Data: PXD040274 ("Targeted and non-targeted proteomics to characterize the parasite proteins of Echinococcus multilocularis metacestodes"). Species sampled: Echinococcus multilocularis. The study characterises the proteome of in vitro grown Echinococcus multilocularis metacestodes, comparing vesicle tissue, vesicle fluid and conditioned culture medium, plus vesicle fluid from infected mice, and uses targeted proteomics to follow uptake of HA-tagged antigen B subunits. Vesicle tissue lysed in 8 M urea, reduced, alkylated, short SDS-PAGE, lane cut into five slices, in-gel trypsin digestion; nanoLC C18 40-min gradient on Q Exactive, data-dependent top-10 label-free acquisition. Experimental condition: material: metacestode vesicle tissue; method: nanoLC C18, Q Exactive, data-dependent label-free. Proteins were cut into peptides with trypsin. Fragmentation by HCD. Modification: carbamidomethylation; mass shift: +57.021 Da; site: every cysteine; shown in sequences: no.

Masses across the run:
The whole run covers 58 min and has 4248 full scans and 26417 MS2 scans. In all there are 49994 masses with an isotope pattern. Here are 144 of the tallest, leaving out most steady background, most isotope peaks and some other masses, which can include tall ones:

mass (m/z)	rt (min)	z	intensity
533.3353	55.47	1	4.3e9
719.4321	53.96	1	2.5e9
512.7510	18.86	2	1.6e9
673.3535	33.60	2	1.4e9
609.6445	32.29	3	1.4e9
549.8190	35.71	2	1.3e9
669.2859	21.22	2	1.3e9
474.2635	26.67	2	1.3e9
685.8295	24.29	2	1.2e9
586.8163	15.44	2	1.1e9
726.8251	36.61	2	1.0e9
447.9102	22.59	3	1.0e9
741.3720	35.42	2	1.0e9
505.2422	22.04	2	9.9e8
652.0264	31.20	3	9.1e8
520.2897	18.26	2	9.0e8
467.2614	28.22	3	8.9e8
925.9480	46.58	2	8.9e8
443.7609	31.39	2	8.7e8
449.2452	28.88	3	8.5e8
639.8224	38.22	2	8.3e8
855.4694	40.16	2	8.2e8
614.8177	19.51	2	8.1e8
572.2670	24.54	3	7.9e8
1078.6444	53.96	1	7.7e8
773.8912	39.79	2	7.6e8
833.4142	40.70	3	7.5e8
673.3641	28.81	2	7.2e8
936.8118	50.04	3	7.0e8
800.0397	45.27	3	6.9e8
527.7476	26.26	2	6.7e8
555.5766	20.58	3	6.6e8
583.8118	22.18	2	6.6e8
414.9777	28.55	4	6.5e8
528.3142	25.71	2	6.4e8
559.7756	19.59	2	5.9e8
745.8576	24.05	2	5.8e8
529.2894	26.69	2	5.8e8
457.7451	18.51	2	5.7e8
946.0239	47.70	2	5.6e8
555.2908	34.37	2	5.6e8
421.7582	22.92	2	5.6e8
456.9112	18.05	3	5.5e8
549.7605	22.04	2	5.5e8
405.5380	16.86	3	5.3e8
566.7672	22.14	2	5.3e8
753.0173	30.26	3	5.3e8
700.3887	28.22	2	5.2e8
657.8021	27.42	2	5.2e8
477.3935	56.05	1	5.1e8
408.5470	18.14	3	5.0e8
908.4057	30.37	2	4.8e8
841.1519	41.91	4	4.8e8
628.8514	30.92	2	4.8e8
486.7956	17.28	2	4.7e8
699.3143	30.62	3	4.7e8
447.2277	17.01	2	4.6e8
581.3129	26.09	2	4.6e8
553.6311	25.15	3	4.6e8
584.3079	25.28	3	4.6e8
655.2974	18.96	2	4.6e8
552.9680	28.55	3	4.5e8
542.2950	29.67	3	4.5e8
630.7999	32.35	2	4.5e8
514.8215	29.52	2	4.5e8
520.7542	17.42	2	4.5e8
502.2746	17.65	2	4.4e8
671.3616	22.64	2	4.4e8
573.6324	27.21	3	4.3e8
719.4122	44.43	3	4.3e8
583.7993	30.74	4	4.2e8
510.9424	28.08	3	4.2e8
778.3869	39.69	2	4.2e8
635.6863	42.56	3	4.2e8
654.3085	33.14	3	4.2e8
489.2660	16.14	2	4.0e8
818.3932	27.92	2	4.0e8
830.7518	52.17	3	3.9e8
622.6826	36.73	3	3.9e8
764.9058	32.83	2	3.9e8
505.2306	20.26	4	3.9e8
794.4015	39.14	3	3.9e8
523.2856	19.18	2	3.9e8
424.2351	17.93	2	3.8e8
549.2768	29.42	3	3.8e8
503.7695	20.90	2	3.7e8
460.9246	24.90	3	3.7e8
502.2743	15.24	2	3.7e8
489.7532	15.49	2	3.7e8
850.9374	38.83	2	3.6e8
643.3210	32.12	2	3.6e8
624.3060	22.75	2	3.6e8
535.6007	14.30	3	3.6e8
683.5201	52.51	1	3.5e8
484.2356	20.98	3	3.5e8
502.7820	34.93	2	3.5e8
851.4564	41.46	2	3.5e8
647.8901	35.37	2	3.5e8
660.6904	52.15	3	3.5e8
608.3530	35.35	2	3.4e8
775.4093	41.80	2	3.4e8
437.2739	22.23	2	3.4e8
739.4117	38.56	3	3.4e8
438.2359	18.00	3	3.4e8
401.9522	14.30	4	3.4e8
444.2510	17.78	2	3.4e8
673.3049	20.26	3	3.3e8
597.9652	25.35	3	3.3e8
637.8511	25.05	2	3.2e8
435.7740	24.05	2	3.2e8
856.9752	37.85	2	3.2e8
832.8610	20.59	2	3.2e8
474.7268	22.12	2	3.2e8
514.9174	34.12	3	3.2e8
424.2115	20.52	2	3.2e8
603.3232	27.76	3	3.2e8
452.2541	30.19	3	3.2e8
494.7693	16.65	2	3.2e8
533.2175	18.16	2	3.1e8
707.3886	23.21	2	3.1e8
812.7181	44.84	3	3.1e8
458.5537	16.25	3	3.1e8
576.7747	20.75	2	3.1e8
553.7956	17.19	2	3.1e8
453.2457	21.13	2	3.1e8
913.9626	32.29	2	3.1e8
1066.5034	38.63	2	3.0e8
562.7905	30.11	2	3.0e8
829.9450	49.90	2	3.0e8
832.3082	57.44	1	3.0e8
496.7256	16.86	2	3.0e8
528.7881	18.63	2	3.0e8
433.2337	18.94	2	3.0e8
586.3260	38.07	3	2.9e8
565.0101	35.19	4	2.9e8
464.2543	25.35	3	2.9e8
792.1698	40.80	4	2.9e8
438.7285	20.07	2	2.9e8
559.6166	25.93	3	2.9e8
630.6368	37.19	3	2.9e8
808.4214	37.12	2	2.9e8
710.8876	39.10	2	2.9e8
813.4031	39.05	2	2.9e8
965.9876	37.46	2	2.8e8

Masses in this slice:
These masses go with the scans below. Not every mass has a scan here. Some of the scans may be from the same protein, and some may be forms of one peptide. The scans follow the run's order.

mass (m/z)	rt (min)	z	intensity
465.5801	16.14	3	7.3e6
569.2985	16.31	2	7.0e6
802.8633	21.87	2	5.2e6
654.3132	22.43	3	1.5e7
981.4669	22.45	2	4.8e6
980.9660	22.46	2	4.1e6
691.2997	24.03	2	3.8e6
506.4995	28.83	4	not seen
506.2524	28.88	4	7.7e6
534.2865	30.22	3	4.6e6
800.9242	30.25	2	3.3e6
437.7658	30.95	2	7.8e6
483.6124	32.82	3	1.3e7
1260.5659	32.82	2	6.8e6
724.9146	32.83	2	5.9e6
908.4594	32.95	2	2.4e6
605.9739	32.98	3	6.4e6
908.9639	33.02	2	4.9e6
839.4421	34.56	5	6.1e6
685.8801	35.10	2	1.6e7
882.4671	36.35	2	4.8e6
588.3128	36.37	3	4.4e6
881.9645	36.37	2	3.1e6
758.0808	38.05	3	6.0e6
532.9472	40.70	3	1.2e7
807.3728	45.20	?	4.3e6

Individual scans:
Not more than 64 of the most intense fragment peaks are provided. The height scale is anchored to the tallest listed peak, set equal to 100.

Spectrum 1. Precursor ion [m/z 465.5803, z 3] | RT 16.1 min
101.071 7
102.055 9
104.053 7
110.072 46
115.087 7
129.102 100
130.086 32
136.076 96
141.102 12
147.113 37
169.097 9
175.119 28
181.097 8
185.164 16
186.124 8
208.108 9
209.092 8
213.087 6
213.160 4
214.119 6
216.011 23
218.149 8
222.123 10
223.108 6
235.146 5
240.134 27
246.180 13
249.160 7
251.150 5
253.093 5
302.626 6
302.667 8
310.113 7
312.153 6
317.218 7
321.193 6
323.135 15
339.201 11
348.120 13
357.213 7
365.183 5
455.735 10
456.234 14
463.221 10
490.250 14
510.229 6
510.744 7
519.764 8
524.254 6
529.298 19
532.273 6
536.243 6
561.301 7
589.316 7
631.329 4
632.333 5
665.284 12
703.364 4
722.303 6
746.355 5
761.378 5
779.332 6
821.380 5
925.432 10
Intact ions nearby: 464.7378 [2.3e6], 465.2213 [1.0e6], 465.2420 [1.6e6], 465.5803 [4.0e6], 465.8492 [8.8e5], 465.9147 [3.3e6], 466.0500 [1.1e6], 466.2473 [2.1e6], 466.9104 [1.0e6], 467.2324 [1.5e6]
Possible identities:
1. EKVLGSDHPDVAK (confidence 99%)
Protein: Kinesin light chain (EmuJ_000211900, A0A087W1F0)
Ions assigned:
- y1, 147.113
- y2, 218.149
- y3, 317.218
- y5, 529.298
- y9, 925.432
- y9++, 463.221
- y10++, 519.764
- b3, 357.213
- y1-H2O, 129.102
- y1-NH3, 130.086
- b2-H2O, 240.134
- b3-H2O, 339.201
- a1, 102.055
- int(PDV), 312.153
- Imm-H, 110.072

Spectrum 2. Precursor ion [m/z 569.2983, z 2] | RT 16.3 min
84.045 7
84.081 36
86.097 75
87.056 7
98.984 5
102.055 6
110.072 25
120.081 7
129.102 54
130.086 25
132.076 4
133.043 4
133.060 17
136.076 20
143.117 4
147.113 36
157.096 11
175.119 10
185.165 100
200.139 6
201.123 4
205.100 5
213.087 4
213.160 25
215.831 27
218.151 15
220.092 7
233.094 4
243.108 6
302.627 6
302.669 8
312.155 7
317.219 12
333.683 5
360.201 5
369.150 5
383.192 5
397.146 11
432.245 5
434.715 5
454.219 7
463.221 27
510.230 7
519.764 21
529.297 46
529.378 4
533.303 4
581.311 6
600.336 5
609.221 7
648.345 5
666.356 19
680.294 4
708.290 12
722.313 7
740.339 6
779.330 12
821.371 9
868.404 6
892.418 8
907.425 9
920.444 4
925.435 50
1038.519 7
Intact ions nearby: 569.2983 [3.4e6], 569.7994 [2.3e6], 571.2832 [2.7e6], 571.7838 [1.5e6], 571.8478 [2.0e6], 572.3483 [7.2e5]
Compared with scan 1, the neutral mass is about 257.14 Da lighter. The peaks in common include scan 1's y1, y2, y3, y5, y9, y9++ and y10++.
Possible identities:
1. VLGSDHPDVAK (confidence 99%)
Protein: Kinesin light chain (EmuJ_000211900, A0A087W1F0)
Ions assigned:
- y1, 147.113
- y2, 218.151
- y3, 317.219
- y4, 432.245
- y5, 529.297
- y6, 666.356
- y6++, 333.683
- y8++, 434.715
- y9, 925.435
- y9++, 463.221
- y10, 1038.519
- y10++, 519.764
- b2, 213.160
- b8, 821.371
- b9, 920.444
- y1-H2O, 129.102
- y1-NH3, 130.086
- y2-H2O, 200.139
- y2-NH3, 201.123
- y6-H2O, 648.345
- y9-H2O, 907.425
- y9-H2O++, 454.219
- a2, 185.165
- int(PD), 213.087
- int(PDV), 312.155
- int(PDVA), 383.192
- int(GSDH), 397.146
- Imm-K-NH3, 84.081
- Imm-L/I, 86.097
- Imm-H, 110.072

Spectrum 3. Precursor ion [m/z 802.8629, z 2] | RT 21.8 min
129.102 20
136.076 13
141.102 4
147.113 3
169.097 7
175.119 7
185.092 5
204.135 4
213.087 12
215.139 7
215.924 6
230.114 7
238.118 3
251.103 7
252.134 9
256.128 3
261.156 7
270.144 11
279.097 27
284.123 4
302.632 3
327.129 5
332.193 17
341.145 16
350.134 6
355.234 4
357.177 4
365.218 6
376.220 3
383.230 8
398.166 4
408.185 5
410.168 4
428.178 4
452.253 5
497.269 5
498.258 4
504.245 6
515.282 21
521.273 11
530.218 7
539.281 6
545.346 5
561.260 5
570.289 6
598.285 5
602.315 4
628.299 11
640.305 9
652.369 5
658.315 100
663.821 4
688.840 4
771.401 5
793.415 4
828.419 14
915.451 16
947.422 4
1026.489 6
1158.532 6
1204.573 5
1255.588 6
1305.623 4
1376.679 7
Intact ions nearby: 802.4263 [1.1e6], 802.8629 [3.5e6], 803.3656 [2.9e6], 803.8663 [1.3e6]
Possible identities:
1. YDAPDQSGLPGGDAGGK (confidence 99%)
Protein: Kinesin light chain (EmuJ_000211900, A0A087W1F0)
Ions assigned:
- y1, 147.113
- y2, 204.135
- y3, 261.156
- y4, 332.193
- y6, 504.245
- y7, 561.260
- y8, 658.315
- y9, 771.401
- y10, 828.419
- y11, 915.451
- y13, 1158.532
- y14, 1255.588
- y14++, 628.299
- y15++, 663.821
- b2, 279.097
- b3, 350.134
- y1-H2O, 129.102
- y8-H2O, 640.305
- y12-NH3, 1026.489
- a2, 251.103
- int(AP-CO), 141.102
- int(AP), 169.097
- int(PD-CO), 185.092
- int(PD), 213.087
- int(DAP), 284.123
- int(PGGD), 327.129
- int(PDQ), 341.145
- int(PGGDA), 398.166
- int(PDQS), 428.178
- int(PDQSGL), 598.285
- Imm-Y, 136.076

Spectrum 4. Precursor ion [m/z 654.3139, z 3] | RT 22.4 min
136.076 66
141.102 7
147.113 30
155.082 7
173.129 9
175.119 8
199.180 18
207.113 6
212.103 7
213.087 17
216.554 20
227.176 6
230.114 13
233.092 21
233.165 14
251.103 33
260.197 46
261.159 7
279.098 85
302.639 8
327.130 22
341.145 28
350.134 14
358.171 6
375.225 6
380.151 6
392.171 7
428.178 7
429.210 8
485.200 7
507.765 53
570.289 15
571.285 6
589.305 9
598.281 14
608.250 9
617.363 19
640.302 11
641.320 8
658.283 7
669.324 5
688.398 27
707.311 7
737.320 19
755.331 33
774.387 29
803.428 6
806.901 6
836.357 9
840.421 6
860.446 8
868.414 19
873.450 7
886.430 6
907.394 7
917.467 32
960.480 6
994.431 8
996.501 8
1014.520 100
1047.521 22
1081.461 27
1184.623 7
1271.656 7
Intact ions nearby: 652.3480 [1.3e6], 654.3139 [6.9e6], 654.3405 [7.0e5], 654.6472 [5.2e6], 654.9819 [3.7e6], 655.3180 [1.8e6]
Compared with scan 3, the neutral mass is about 356.21 Da heavier. The peaks in common include that scan's b2, b3 and y1. Shifted by that mass: that scan's y3 to 617.363 (y6 here), y4 to 688.398 (y7 here), y6 to 860.446 (y9 here), y7 to 917.467 (y10 here), y8 to 1014.520 (y11 here).
Possible identities:
1. YDAPDQSGLPGGDAGGKDIK (confidence 99%)
Protein: Kinesin light chain (EmuJ_000211900, A0A087W1F0)
Ions assigned:
- y1, 147.113
- y2, 260.197
- y3, 375.225
- y6, 617.363
- y7, 688.398
- y8, 803.428
- y9, 860.446
- y10, 917.467
- y11, 1014.520
- y11++, 507.765
- y13, 1184.623
- y14, 1271.656
- b2, 279.098
- b3, 350.134
- y11-H2O, 996.501
- a2, 251.103
- int(PG), 155.082
- int(PGG), 212.103
- int(PD), 213.087
- int(PGGD), 327.130
- int(PDQ), 341.145
- int(GGKD), 358.171
- int(PDQS), 428.178
- int(PDQSG), 485.200
- int(PDQSGL), 598.281
- Imm-Y, 136.076
Likely co-fragmented peptide: LLSSAEVTDCGR [z=2] - y1 175.119, b2 227.176, y3 392.171, y6 707.311, y7 836.357, y8 907.394, y9 994.431, y10 1081.461

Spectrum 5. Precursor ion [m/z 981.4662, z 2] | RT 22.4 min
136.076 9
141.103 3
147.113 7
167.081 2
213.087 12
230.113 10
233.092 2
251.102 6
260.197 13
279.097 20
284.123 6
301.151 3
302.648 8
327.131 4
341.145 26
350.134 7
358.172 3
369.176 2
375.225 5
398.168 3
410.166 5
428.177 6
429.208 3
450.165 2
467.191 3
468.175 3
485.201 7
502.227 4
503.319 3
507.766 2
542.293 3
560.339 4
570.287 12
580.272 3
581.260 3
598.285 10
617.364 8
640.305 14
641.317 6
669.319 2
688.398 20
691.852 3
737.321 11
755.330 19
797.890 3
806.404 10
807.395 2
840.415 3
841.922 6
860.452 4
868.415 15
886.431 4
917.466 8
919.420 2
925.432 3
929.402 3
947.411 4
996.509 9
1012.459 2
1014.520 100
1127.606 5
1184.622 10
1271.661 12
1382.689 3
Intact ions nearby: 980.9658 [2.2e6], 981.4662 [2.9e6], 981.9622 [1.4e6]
Possible identities:
1. YDAPDQSGLPGGDAGGKDIK with an M+1 precursor (confidence 99%)
Protein: Kinesin light chain (EmuJ_000211900, A0A087W1F0)
Ions assigned:
- y1, 147.113
- y2, 260.197
- y3, 375.225
- y4, 503.319
- y5, 560.339
- y6, 617.364
- y7, 688.398
- y9, 860.452
- y10, 917.466
- y11, 1014.520
- y11++, 507.766
- y12, 1127.606
- y13, 1184.622
- y14, 1271.661
- y17++, 806.404
- y18++, 841.922
- b2, 279.097
- b3, 350.134
- b9, 947.411
- y11-H2O, 996.509
- y15-NH3, 1382.689
- y15-NH3++, 691.852
- y17-NH3++, 797.890
- b9-H2O, 929.402
- a2, 251.102
- a9, 919.420
- int(PD), 213.087
- int(DAP), 284.123
- int(GKD), 301.151
- int(PGGD), 327.131
- int(PDQ), 341.145
- int(GGKD), 358.172
- int(PGGDA), 398.168
- int(PDQS), 428.177
- int(PDQSG), 485.201
- int(PDQSGL), 598.285
- Imm-Y, 136.076

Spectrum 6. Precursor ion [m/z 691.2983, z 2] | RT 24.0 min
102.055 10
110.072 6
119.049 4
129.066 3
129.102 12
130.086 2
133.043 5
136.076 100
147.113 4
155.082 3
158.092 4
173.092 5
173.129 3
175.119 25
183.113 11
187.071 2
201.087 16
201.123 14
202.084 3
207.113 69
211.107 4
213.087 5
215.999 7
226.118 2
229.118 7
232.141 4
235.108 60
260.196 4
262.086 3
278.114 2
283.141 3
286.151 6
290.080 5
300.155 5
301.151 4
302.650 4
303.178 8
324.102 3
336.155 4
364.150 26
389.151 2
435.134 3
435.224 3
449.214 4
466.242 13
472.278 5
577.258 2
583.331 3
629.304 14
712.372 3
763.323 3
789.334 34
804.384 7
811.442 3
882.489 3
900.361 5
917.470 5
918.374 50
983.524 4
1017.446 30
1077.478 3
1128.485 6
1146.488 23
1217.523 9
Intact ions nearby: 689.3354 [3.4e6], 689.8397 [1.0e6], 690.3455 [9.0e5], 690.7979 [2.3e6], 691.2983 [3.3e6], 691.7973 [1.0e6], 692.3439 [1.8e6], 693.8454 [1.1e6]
Possible identities:
1. YAEVECYYQR with an M+1 precursor (confidence 99%)
Protein: Kinesin light chain (EmuJ_000211900, A0A087W1F0)
Ions assigned:
- y1, 175.119
- y2, 303.178
- y3, 466.242
- y4, 629.304
- y5, 789.334
- y6, 918.374
- y7, 1017.446
- y8, 1146.488
- y9, 1217.523
- b2, 235.108
- b3, 364.150
- y1-NH3, 158.092
- y2-NH3, 286.151
- y3-NH3, 449.214
- y6-H2O, 900.361
- y8-H2O, 1128.485
- a2, 207.113
- a3, 336.155
- int(AE-CO), 173.092
- int(AE), 201.087
- int(EV-CO), 201.123
- int(EV-H2O), 211.107
- int(EV), 229.118
- int(EC-CO), 262.086
- int(EC), 290.080
- int(AEV), 300.155
- int(CY), 324.102
- int(VEC), 389.151
- Imm-E, 102.055
- Imm-C(cam), 133.043
- Imm-Y, 136.076

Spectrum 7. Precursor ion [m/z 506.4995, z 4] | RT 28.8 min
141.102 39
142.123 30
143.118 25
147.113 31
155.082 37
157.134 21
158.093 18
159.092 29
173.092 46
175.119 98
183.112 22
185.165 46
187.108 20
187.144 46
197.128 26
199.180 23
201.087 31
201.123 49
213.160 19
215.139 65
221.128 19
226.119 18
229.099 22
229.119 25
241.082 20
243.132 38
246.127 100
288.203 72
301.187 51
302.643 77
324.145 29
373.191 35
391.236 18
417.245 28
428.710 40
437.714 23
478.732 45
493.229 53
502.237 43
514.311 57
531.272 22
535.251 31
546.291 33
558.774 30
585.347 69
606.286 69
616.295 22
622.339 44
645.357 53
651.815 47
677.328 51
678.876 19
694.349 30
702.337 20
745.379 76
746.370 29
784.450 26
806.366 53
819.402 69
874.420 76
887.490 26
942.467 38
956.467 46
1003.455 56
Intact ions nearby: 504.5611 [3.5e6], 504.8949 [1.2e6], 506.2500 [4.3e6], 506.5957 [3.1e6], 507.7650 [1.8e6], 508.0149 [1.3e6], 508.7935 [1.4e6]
Possible identities:
1. SGKFDAAEVIEECAGRPGK with an M+2 precursor (confidence 99%)
Protein: Kinesin light chain (EmuJ_000211900, A0A087W1F0)
Ions assigned:
- y1, 147.113
- y3, 301.187
- y5, 514.311
- y6, 585.347
- y7, 745.379
- y7++, 373.191
- y8, 874.420
- y8++, 437.714
- y9, 1003.455
- y9++, 502.237
- y10++, 558.774
- b5, 535.251
- b6, 606.286
- b7, 677.328
- b8, 806.366
- y2-NH3, 187.108
- y8-H2O++, 428.710
- y9-H2O++, 493.229

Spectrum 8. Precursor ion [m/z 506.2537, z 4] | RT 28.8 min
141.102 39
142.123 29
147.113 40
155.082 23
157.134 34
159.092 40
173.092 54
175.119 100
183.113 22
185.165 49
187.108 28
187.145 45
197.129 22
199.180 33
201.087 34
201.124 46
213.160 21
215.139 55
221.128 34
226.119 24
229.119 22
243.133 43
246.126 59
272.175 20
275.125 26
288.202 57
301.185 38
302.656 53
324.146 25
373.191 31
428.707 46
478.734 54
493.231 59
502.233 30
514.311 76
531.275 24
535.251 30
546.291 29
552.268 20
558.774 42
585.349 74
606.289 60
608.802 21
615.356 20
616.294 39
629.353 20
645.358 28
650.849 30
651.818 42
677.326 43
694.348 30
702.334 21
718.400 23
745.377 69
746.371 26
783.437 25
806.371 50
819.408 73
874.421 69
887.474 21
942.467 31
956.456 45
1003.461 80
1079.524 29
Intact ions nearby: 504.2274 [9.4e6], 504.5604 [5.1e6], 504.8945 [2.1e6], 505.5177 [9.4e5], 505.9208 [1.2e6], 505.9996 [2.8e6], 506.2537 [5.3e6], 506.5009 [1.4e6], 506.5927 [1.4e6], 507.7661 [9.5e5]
Possible identities:
1. SGKFDAAEVIEECAGRPGK with an M+1 precursor (confidence 90%)
Protein: Kinesin light chain (EmuJ_000211900, A0A087W1F0)
Ions assigned:
- y1, 147.113
- y3, 301.185
- y5, 514.311
- y6, 585.349
- y7, 745.377
- y7++, 373.191
- y8, 874.421
- y9, 1003.461
- y9++, 502.233
- y10++, 558.774
- b5, 535.251
- b6, 606.289
- b7, 677.326
- b8, 806.371
- y2-NH3, 187.108
- y8-H2O++, 428.707
- y9-H2O++, 493.231

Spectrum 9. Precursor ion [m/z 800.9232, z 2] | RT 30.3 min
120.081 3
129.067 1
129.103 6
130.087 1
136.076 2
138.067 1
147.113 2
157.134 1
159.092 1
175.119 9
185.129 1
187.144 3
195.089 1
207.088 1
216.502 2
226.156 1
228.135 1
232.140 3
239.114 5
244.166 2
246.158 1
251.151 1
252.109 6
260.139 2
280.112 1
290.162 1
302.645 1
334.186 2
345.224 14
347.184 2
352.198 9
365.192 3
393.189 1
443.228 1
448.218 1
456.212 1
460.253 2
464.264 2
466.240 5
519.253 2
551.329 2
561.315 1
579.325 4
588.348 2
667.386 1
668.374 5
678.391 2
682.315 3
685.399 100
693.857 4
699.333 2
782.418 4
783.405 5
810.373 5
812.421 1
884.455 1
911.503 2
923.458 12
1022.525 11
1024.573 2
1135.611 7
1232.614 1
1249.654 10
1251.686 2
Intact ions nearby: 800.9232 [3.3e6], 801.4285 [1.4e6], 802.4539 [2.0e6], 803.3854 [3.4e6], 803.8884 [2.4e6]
Possible identities:
1. TLHNLVIQYASEGR (confidence 99%)
Protein: Kinesin light chain (EmuJ_000211900, A0A087W1F0)
Ions assigned:
- y1, 175.119
- y2, 232.140
- y4, 448.218
- y5, 519.253
- y6, 682.315
- y7, 810.373
- y8, 923.458
- y9, 1022.525
- y10, 1135.611
- y11, 1249.654
- y12++, 693.857
- b3, 352.198
- b4, 466.240
- b5, 579.325
- b6, 678.391
- b3-H2O, 334.186
- b5-H2O, 561.315
- a2, 187.144
- a5, 551.329
- int(LHN), 365.192
- int(HNLV), 464.264
- Imm-Y, 136.076

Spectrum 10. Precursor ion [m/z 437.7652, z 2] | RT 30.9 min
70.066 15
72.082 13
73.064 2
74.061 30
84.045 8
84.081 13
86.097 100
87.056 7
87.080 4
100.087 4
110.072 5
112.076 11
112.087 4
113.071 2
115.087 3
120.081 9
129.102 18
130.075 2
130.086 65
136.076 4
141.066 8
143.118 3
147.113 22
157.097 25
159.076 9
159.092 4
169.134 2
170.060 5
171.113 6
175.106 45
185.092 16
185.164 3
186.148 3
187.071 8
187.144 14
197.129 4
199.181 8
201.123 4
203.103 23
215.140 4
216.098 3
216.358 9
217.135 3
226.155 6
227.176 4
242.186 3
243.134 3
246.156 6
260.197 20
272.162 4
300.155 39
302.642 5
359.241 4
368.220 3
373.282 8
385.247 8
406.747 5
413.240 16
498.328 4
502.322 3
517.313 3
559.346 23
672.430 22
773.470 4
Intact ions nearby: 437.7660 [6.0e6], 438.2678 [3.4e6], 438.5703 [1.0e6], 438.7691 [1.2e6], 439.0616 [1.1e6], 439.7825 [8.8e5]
Possible identities:
1. TTLGELLK (confidence 99%)
Protein: Kinesin light chain (EmuJ_000211900, A0A087W1F0)
Ions assigned:
- y1, 147.113
- y2, 260.197
- y3, 373.282
- y4, 502.322
- y5, 559.346
- y6, 672.430
- y7, 773.470
- b2, 203.103
- y1-H2O, 129.102
- y1-NH3, 130.086
- y2-H2O, 242.186
- b2-H2O, 185.092
- a1, 74.061
- a2, 175.106
- int(LG-CO), 143.118
- int(GE-CO), 159.076
- int(LG), 171.113
- int(GE), 187.071
- int(TL-CO), 187.144
- int(TL-H2O), 197.129
- int(LL-CO), 199.181
- int(TL), 215.140
- int(LL), 227.176
- int(EL), 243.134
- int(TLG), 272.162
- int(LGE), 300.155
- int(LGEL), 413.240
- Imm-E-H2O, 84.045
- Imm-K-NH3, 84.081
- Imm-L/I, 86.097

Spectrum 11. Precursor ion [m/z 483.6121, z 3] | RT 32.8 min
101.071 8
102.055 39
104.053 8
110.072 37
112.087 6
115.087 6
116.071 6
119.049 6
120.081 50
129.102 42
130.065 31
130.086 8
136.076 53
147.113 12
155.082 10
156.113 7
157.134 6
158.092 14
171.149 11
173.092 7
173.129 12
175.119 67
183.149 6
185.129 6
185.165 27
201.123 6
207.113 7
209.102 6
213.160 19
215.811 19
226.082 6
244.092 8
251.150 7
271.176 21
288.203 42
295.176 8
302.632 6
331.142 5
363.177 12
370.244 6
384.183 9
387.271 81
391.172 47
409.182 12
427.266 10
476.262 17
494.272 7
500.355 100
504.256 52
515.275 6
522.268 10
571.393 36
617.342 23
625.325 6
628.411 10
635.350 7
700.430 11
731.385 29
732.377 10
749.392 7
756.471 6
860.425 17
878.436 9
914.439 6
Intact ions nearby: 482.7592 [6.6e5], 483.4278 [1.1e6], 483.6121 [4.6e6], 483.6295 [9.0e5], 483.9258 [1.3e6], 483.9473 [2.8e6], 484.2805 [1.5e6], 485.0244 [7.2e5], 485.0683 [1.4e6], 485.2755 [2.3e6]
Possible identities:
1. EAAHLLNEALVIR (confidence 99%)
Protein: Kinesin light chain (EmuJ_000211900, A0A087W1F0)
Ions assigned:
- y1, 175.119
- y2, 288.203
- y3, 387.271
- y4, 500.355
- y5, 571.393
- y6, 700.430
- b4, 409.182
- b5, 522.268
- b6, 635.350
- b7, 749.392
- b8, 878.436
- y1-NH3, 158.092
- y2-NH3, 271.176
- y3-NH3, 370.244
- b4-H2O, 391.172
- b5-H2O, 504.256
- b6-H2O, 617.342
- b7-H2O, 731.385
- b8-H2O, 860.425
- a1, 102.055
- a2, 173.092
- a5, 494.272
- int(AL-CO), 157.134
- int(AL), 185.129
- int(LV-CO), 185.165
- int(AH), 209.102
- int(LV), 213.160
- int(NE-H2O), 226.082
- int(NE), 244.092
- int(HL), 251.150
- Imm-H, 110.072
- Imm-R-NH3, 112.087

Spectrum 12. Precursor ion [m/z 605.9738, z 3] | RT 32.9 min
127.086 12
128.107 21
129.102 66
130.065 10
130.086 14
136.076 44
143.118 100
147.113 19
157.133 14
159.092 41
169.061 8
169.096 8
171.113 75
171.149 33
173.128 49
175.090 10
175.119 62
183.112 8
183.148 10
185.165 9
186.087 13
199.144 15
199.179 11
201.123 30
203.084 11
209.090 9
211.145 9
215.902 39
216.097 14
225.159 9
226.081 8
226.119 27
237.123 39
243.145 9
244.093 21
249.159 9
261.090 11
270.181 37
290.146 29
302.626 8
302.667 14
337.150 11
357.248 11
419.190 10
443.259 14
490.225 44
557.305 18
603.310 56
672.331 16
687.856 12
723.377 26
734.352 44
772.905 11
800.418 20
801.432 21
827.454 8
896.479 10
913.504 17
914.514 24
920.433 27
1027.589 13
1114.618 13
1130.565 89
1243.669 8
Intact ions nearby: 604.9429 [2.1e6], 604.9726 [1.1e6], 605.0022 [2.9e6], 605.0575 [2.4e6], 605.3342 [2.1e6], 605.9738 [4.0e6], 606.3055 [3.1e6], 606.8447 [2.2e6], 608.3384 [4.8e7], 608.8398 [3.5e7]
Possible identities:
1. VTNENKPIWMLAEDR (confidence 99%)
Protein: Kinesin light chain (EmuJ_000211900, A0A087W1F0)
Ions assigned:
- y1, 175.119
- y2, 290.146
- y3, 419.190
- y4, 490.225
- y5, 603.310
- y6, 734.352
- y7, 920.433
- y9, 1130.565
- b2, 201.123
- b8, 896.479
- b2-H2O, 183.112
- a2, 173.128
- Imm-W, 159.092

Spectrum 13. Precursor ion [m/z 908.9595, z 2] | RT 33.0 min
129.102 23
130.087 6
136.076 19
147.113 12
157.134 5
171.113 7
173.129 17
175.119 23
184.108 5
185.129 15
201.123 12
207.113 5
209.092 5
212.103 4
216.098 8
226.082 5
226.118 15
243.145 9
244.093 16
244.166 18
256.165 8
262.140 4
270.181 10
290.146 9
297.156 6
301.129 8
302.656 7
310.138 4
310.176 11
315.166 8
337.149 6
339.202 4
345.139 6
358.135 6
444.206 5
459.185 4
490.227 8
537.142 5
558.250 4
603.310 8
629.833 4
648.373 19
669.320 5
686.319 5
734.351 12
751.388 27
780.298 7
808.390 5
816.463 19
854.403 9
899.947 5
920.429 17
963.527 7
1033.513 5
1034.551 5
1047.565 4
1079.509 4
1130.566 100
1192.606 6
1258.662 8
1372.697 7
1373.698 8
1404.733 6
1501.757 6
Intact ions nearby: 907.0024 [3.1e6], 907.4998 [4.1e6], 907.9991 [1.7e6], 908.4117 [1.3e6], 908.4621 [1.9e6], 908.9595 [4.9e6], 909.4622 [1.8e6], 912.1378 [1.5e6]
Possible identities:
1. VTNENKPIWMLAEDR with an M+1 precursor (confidence 99%)
Protein: Kinesin light chain (EmuJ_000211900, A0A087W1F0)
Ions assigned:
- y1, 175.119
- y2, 290.146
- y4, 490.227
- y5, 603.310
- y6, 734.351
- y7, 920.429
- y8, 1033.513
- y9, 1130.566
- y10, 1258.662
- y10++, 629.833
- y11, 1372.697
- y12, 1501.757
- y13++, 808.390
- b2, 201.123
- b3, 315.166
- b4, 444.206
- b5, 558.250
- b3-H2O, 297.156
- b6-NH3, 669.320
- a2, 173.129
- parent-NH3++, 899.947
- int(LA-CO), 157.134
- int(LA), 185.129
- int(TN), 216.098
- int(NE-H2O), 226.082
- int(NK), 243.145
- int(NE), 244.093
- int(TNE), 345.139
- int(NEN), 358.135
- int(TNEN), 459.185
- y11 isotope, 1373.698

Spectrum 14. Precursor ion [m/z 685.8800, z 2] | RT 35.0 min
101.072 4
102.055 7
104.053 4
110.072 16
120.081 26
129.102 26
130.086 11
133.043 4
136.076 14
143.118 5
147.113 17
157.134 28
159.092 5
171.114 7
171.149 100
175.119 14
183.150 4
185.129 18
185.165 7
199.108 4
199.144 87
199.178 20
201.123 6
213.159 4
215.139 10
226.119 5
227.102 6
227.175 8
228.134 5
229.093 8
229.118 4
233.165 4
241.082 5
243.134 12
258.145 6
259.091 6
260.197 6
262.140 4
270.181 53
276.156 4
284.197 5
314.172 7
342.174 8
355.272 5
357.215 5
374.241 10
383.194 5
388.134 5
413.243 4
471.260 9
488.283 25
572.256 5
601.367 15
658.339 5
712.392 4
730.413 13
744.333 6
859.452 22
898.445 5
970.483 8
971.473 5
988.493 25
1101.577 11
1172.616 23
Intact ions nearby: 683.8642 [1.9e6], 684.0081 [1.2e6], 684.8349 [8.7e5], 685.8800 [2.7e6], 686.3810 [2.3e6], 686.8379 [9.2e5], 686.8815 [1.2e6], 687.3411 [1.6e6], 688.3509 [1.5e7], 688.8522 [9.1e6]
Possible identities:
1. VVALEEEINNLK (confidence 99%)
Protein: Kinesin light chain (EmuJ_000211900, A0A087W1F0)
Ions assigned:
- y1, 147.113
- y2, 260.197
- y3, 374.241
- y4, 488.283
- y5, 601.367
- y6, 730.413
- y7, 859.452
- y8, 988.493
- y9, 1101.577
- y10, 1172.616
- b2, 199.144
- b3, 270.181
- y1-H2O, 129.102
- y1-NH3, 130.086
- y3-NH3, 357.215
- y4-NH3, 471.260
- y6-H2O, 712.392
- y8-H2O, 970.483
- y8-NH3, 971.473
- a2, 171.149
- int(VA-CO), 143.118
- int(AL-CO), 157.134
- int(VA), 171.114
- int(AL), 185.129
- int(LE-CO), 215.139
- int(IN), 228.134
- int(NN), 229.093
- int(EE-H2O), 241.082
- int(LE), 243.134
- int(EE), 259.091
- int(VAL), 284.197
- int(ALE), 314.172
- int(INN), 342.174
- int(EEE), 388.134
- int(VALE), 413.243
- Imm-E, 102.055

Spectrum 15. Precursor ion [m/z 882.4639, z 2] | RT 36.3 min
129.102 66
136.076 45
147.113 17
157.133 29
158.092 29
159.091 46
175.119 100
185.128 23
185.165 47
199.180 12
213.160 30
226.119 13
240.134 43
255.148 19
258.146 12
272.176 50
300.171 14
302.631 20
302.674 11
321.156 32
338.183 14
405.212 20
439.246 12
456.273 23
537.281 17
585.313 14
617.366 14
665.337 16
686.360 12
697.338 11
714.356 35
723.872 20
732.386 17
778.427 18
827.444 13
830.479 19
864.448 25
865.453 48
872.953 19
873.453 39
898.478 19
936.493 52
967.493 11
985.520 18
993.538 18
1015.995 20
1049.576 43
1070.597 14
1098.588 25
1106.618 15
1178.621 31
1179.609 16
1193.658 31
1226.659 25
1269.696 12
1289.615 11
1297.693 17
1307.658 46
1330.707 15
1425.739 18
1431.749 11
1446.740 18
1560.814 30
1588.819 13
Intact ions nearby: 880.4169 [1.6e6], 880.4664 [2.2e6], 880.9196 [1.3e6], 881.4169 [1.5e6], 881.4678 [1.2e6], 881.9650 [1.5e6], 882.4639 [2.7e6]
Possible identities:
1. WLREELASLQAQYR with an M+1 precursor (confidence 99%)
Protein: Kinesin light chain (EmuJ_000211900, A0A087W1F0)
Ions assigned:
- y1, 175.119
- y2, 338.183
- y4, 537.281
- y5, 665.337
- y6, 778.427
- y7, 865.453
- y8, 936.493
- y9, 1049.576
- y10, 1178.621
- y11, 1307.658
- y12++, 732.386
- b2, 300.171
- b3, 456.273
- b4, 585.313
- b5, 714.356
- b6, 827.444
- b7, 898.478
- b8, 985.520
- b9, 1098.588
- b10, 1226.659
- b11, 1297.693
- b12, 1425.739
- b13, 1588.819
- y1-NH3, 158.092
- y2-NH3, 321.156
- y12-NH3, 1446.740
- y12-NH3++, 723.872
- b3-NH3, 439.246
- b5-NH3, 697.338
- b8-H2O, 967.493
- a2, 272.176
- a5, 686.360
- a9, 1070.597
- a11, 1269.696
- a13, 1560.814
- parent-H2O++, 872.953
- parent-NH3++, 873.453
- int(LA-CO), 157.133
- int(LA), 185.128
- Imm-Y, 136.076
- Imm-W, 159.091

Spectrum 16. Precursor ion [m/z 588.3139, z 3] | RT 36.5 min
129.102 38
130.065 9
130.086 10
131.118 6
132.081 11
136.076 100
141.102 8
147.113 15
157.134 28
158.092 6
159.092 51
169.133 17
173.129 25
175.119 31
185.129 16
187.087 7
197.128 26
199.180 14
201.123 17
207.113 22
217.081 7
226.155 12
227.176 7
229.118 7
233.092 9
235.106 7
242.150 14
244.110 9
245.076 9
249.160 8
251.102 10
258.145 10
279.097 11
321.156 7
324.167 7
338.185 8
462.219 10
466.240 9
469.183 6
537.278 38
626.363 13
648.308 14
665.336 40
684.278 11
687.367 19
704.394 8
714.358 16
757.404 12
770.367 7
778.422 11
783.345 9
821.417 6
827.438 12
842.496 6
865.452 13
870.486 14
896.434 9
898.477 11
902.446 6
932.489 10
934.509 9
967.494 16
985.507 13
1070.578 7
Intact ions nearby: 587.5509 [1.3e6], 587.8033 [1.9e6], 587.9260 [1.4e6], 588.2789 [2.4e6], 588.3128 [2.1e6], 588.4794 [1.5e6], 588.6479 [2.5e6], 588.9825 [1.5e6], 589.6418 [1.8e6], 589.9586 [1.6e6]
Possible identities:
1. WLREELASLQAQYR (confidence 99%)
Protein: Kinesin light chain (EmuJ_000211900, A0A087W1F0)
Ions assigned:
- y1, 175.119
- y2, 338.185
- y3, 466.240
- y4, 537.278
- y5, 665.336
- y6, 778.422
- y7, 865.452
- b5, 714.358
- b6, 827.438
- b7, 898.477
- b8, 985.507
- y1-NH3, 158.092
- y2-NH3, 321.156
- y5-NH3, 648.308
- b8-H2O, 967.494
- a7, 870.486
- int(LA-CO), 157.134
- int(SL-CO), 173.129
- int(LA), 185.129
- int(SL), 201.123
- int(LQ), 242.150
- Imm-Y, 136.076
- Imm-W, 159.092

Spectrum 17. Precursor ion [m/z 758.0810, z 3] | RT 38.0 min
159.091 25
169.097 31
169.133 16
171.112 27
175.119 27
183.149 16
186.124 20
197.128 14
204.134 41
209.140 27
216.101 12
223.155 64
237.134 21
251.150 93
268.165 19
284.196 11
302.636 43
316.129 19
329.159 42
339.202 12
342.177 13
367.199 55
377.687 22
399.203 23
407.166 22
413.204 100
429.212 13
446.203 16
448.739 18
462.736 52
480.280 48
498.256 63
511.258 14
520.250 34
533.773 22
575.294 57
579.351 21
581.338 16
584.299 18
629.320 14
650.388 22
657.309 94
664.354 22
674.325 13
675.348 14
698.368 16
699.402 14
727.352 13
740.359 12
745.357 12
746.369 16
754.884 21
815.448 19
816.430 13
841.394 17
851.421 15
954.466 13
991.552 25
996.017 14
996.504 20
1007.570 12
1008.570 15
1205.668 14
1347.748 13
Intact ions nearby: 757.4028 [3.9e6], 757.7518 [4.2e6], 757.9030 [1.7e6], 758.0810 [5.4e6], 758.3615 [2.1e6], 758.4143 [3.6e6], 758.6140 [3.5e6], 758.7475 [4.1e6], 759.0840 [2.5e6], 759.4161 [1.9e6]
Possible identities:
1. HLGPDHPAVAATLNNLAVLYGK with an M+1 precursor (confidence 99%)
Protein: Kinesin light chain (EmuJ_000211900, A0A087W1F0)
Ions assigned:
- y2, 204.134
- y3, 367.199
- y4, 480.280
- y5, 579.351
- y6, 650.388
- y9, 991.552
- y13, 1347.748
- b2, 251.150
- b5, 520.250
- b6, 657.309
- b6++, 329.159
- b7++, 377.687
- b8++, 413.204
- b9++, 462.736
- b10++, 498.256
- b11++, 533.773
- b12++, 584.299
- b15++, 754.884
- y2-H2O, 186.124
- b12-H2O++, 575.294
- b15-NH3++, 746.369
- a2, 223.155
- a6, 629.320
- int(PA), 169.097
- int(LG), 171.112
- int(LGP), 268.165
- int(LAV), 284.196
- int(PAVA), 339.202
- int(LNN), 342.177
- int(GPDH), 407.166

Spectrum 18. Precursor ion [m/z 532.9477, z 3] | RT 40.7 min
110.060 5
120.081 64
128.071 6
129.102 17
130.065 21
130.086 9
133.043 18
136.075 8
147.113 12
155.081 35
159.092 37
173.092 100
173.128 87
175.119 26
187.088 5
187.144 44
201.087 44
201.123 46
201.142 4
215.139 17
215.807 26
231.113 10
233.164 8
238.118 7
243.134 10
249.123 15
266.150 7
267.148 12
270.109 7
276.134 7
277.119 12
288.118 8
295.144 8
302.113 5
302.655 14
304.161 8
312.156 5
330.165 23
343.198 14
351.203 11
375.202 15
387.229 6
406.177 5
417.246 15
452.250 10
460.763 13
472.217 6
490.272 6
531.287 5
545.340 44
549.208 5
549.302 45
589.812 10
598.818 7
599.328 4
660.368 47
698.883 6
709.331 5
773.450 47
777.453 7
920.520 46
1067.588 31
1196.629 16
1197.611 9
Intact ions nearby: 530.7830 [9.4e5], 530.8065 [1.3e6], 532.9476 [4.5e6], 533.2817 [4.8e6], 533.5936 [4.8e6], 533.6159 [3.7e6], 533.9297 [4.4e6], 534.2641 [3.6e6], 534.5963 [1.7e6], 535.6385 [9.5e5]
Possible identities:
1. AESLEFFIDKIER (confidence 99%)
Protein: Kinesin light chain (EmuJ_000211900, A0A087W1F0)
Ions assigned:
- y1, 175.119
- y2, 304.161
- y3, 417.246
- y4, 545.340
- y5, 660.368
- y6, 773.450
- y6++, 387.229
- y7, 920.520
- y7++, 460.763
- y8, 1067.588
- y9, 1196.629
- y9++, 598.818
- y11++, 698.883
- b2, 201.087
- b3, 288.118
- y7-NH3++, 452.250
- y9-H2O++, 589.812
- b3-H2O, 270.109
- a2, 173.092
- int(SL-CO), 173.128
- int(SL), 201.123
- int(LE), 243.134
- int(EF-CO), 249.123
- int(FF-CO), 267.148
- int(EF), 277.119
- int(FF), 295.144
- int(ESL-H2O), 312.156
- int(ESL), 330.165
- Imm-F, 120.081
Likely co-fragmented peptide: TIQFVDWCPTGFK [z=3] - y1 147.113, b2 215.139, b3 343.198, y3 351.203, y5 549.302, y6 709.331

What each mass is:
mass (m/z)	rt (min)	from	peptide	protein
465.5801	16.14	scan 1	EKVLGSDHPDVAK	Kinesin light chain (A0A087W1F0)
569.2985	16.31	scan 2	VLGSDHPDVAK	Kinesin light chain (A0A087W1F0)
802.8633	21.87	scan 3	YDAPDQSGLPGGDAGGK	Kinesin light chain (A0A087W1F0)
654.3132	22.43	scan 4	YDAPDQSGLPGGDAGGKDIK	Kinesin light chain (A0A087W1F0)
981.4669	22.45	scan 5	YDAPDQSGLPGGDAGGKDIK with an M+1 precursor	Kinesin light chain (A0A087W1F0)
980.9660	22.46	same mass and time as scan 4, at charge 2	YDAPDQSGLPGGDAGGKDIK	Kinesin light chain (A0A087W1F0)
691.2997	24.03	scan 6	YAEVECYYQR with an M+1 precursor	Kinesin light chain (A0A087W1F0)
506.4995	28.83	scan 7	SGKFDAAEVIEECAGRPGK with an M+2 precursor	Kinesin light chain (A0A087W1F0)
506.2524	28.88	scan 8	SGKFDAAEVIEECAGRPGK with an M+1 precursor	Kinesin light chain (A0A087W1F0)
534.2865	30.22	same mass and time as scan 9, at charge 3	TLHNLVIQYASEGR	Kinesin light chain (A0A087W1F0)
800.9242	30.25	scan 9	TLHNLVIQYASEGR	Kinesin light chain (A0A087W1F0)
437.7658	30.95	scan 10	TTLGELLK	Kinesin light chain (A0A087W1F0)
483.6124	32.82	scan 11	EAAHLLNEALVIR	Kinesin light chain (A0A087W1F0)
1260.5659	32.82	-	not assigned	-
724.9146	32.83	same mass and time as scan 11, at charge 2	EAAHLLNEALVIR	Kinesin light chain (A0A087W1F0)
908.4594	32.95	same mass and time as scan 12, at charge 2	VTNENKPIWMLAEDR	Kinesin light chain (A0A087W1F0)
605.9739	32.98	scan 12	VTNENKPIWMLAEDR	Kinesin light chain (A0A087W1F0)
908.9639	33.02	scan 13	VTNENKPIWMLAEDR with an M+1 precursor	Kinesin light chain (A0A087W1F0)
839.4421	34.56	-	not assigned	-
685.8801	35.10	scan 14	VVALEEEINNLK	Kinesin light chain (A0A087W1F0)
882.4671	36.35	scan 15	WLREELASLQAQYR with an M+1 precursor	Kinesin light chain (A0A087W1F0)
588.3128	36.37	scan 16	WLREELASLQAQYR	Kinesin light chain (A0A087W1F0)
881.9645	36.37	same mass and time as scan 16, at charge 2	WLREELASLQAQYR	Kinesin light chain (A0A087W1F0)
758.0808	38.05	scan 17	HLGPDHPAVAATLNNLAVLYGK with an M+1 precursor	Kinesin light chain (A0A087W1F0)
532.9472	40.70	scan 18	AESLEFFIDKIER	Kinesin light chain (A0A087W1F0)
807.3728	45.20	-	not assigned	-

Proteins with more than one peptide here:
- Scans 1, 2, 3, 4, 5, 6, 7, 8, 9, 10, 11, 12, 13, 14, 15, 16, 17 and 18: 14 peptides of Kinesin light chain (EmuJ_000211900, A0A087W1F0). These scans cover residues 29-36, 49-61, 99-112, 118-129, 137-156, 194-207, 252-264, 267-288, 307-319, 334-343, 398-412 and 452-470 of its 485 residues.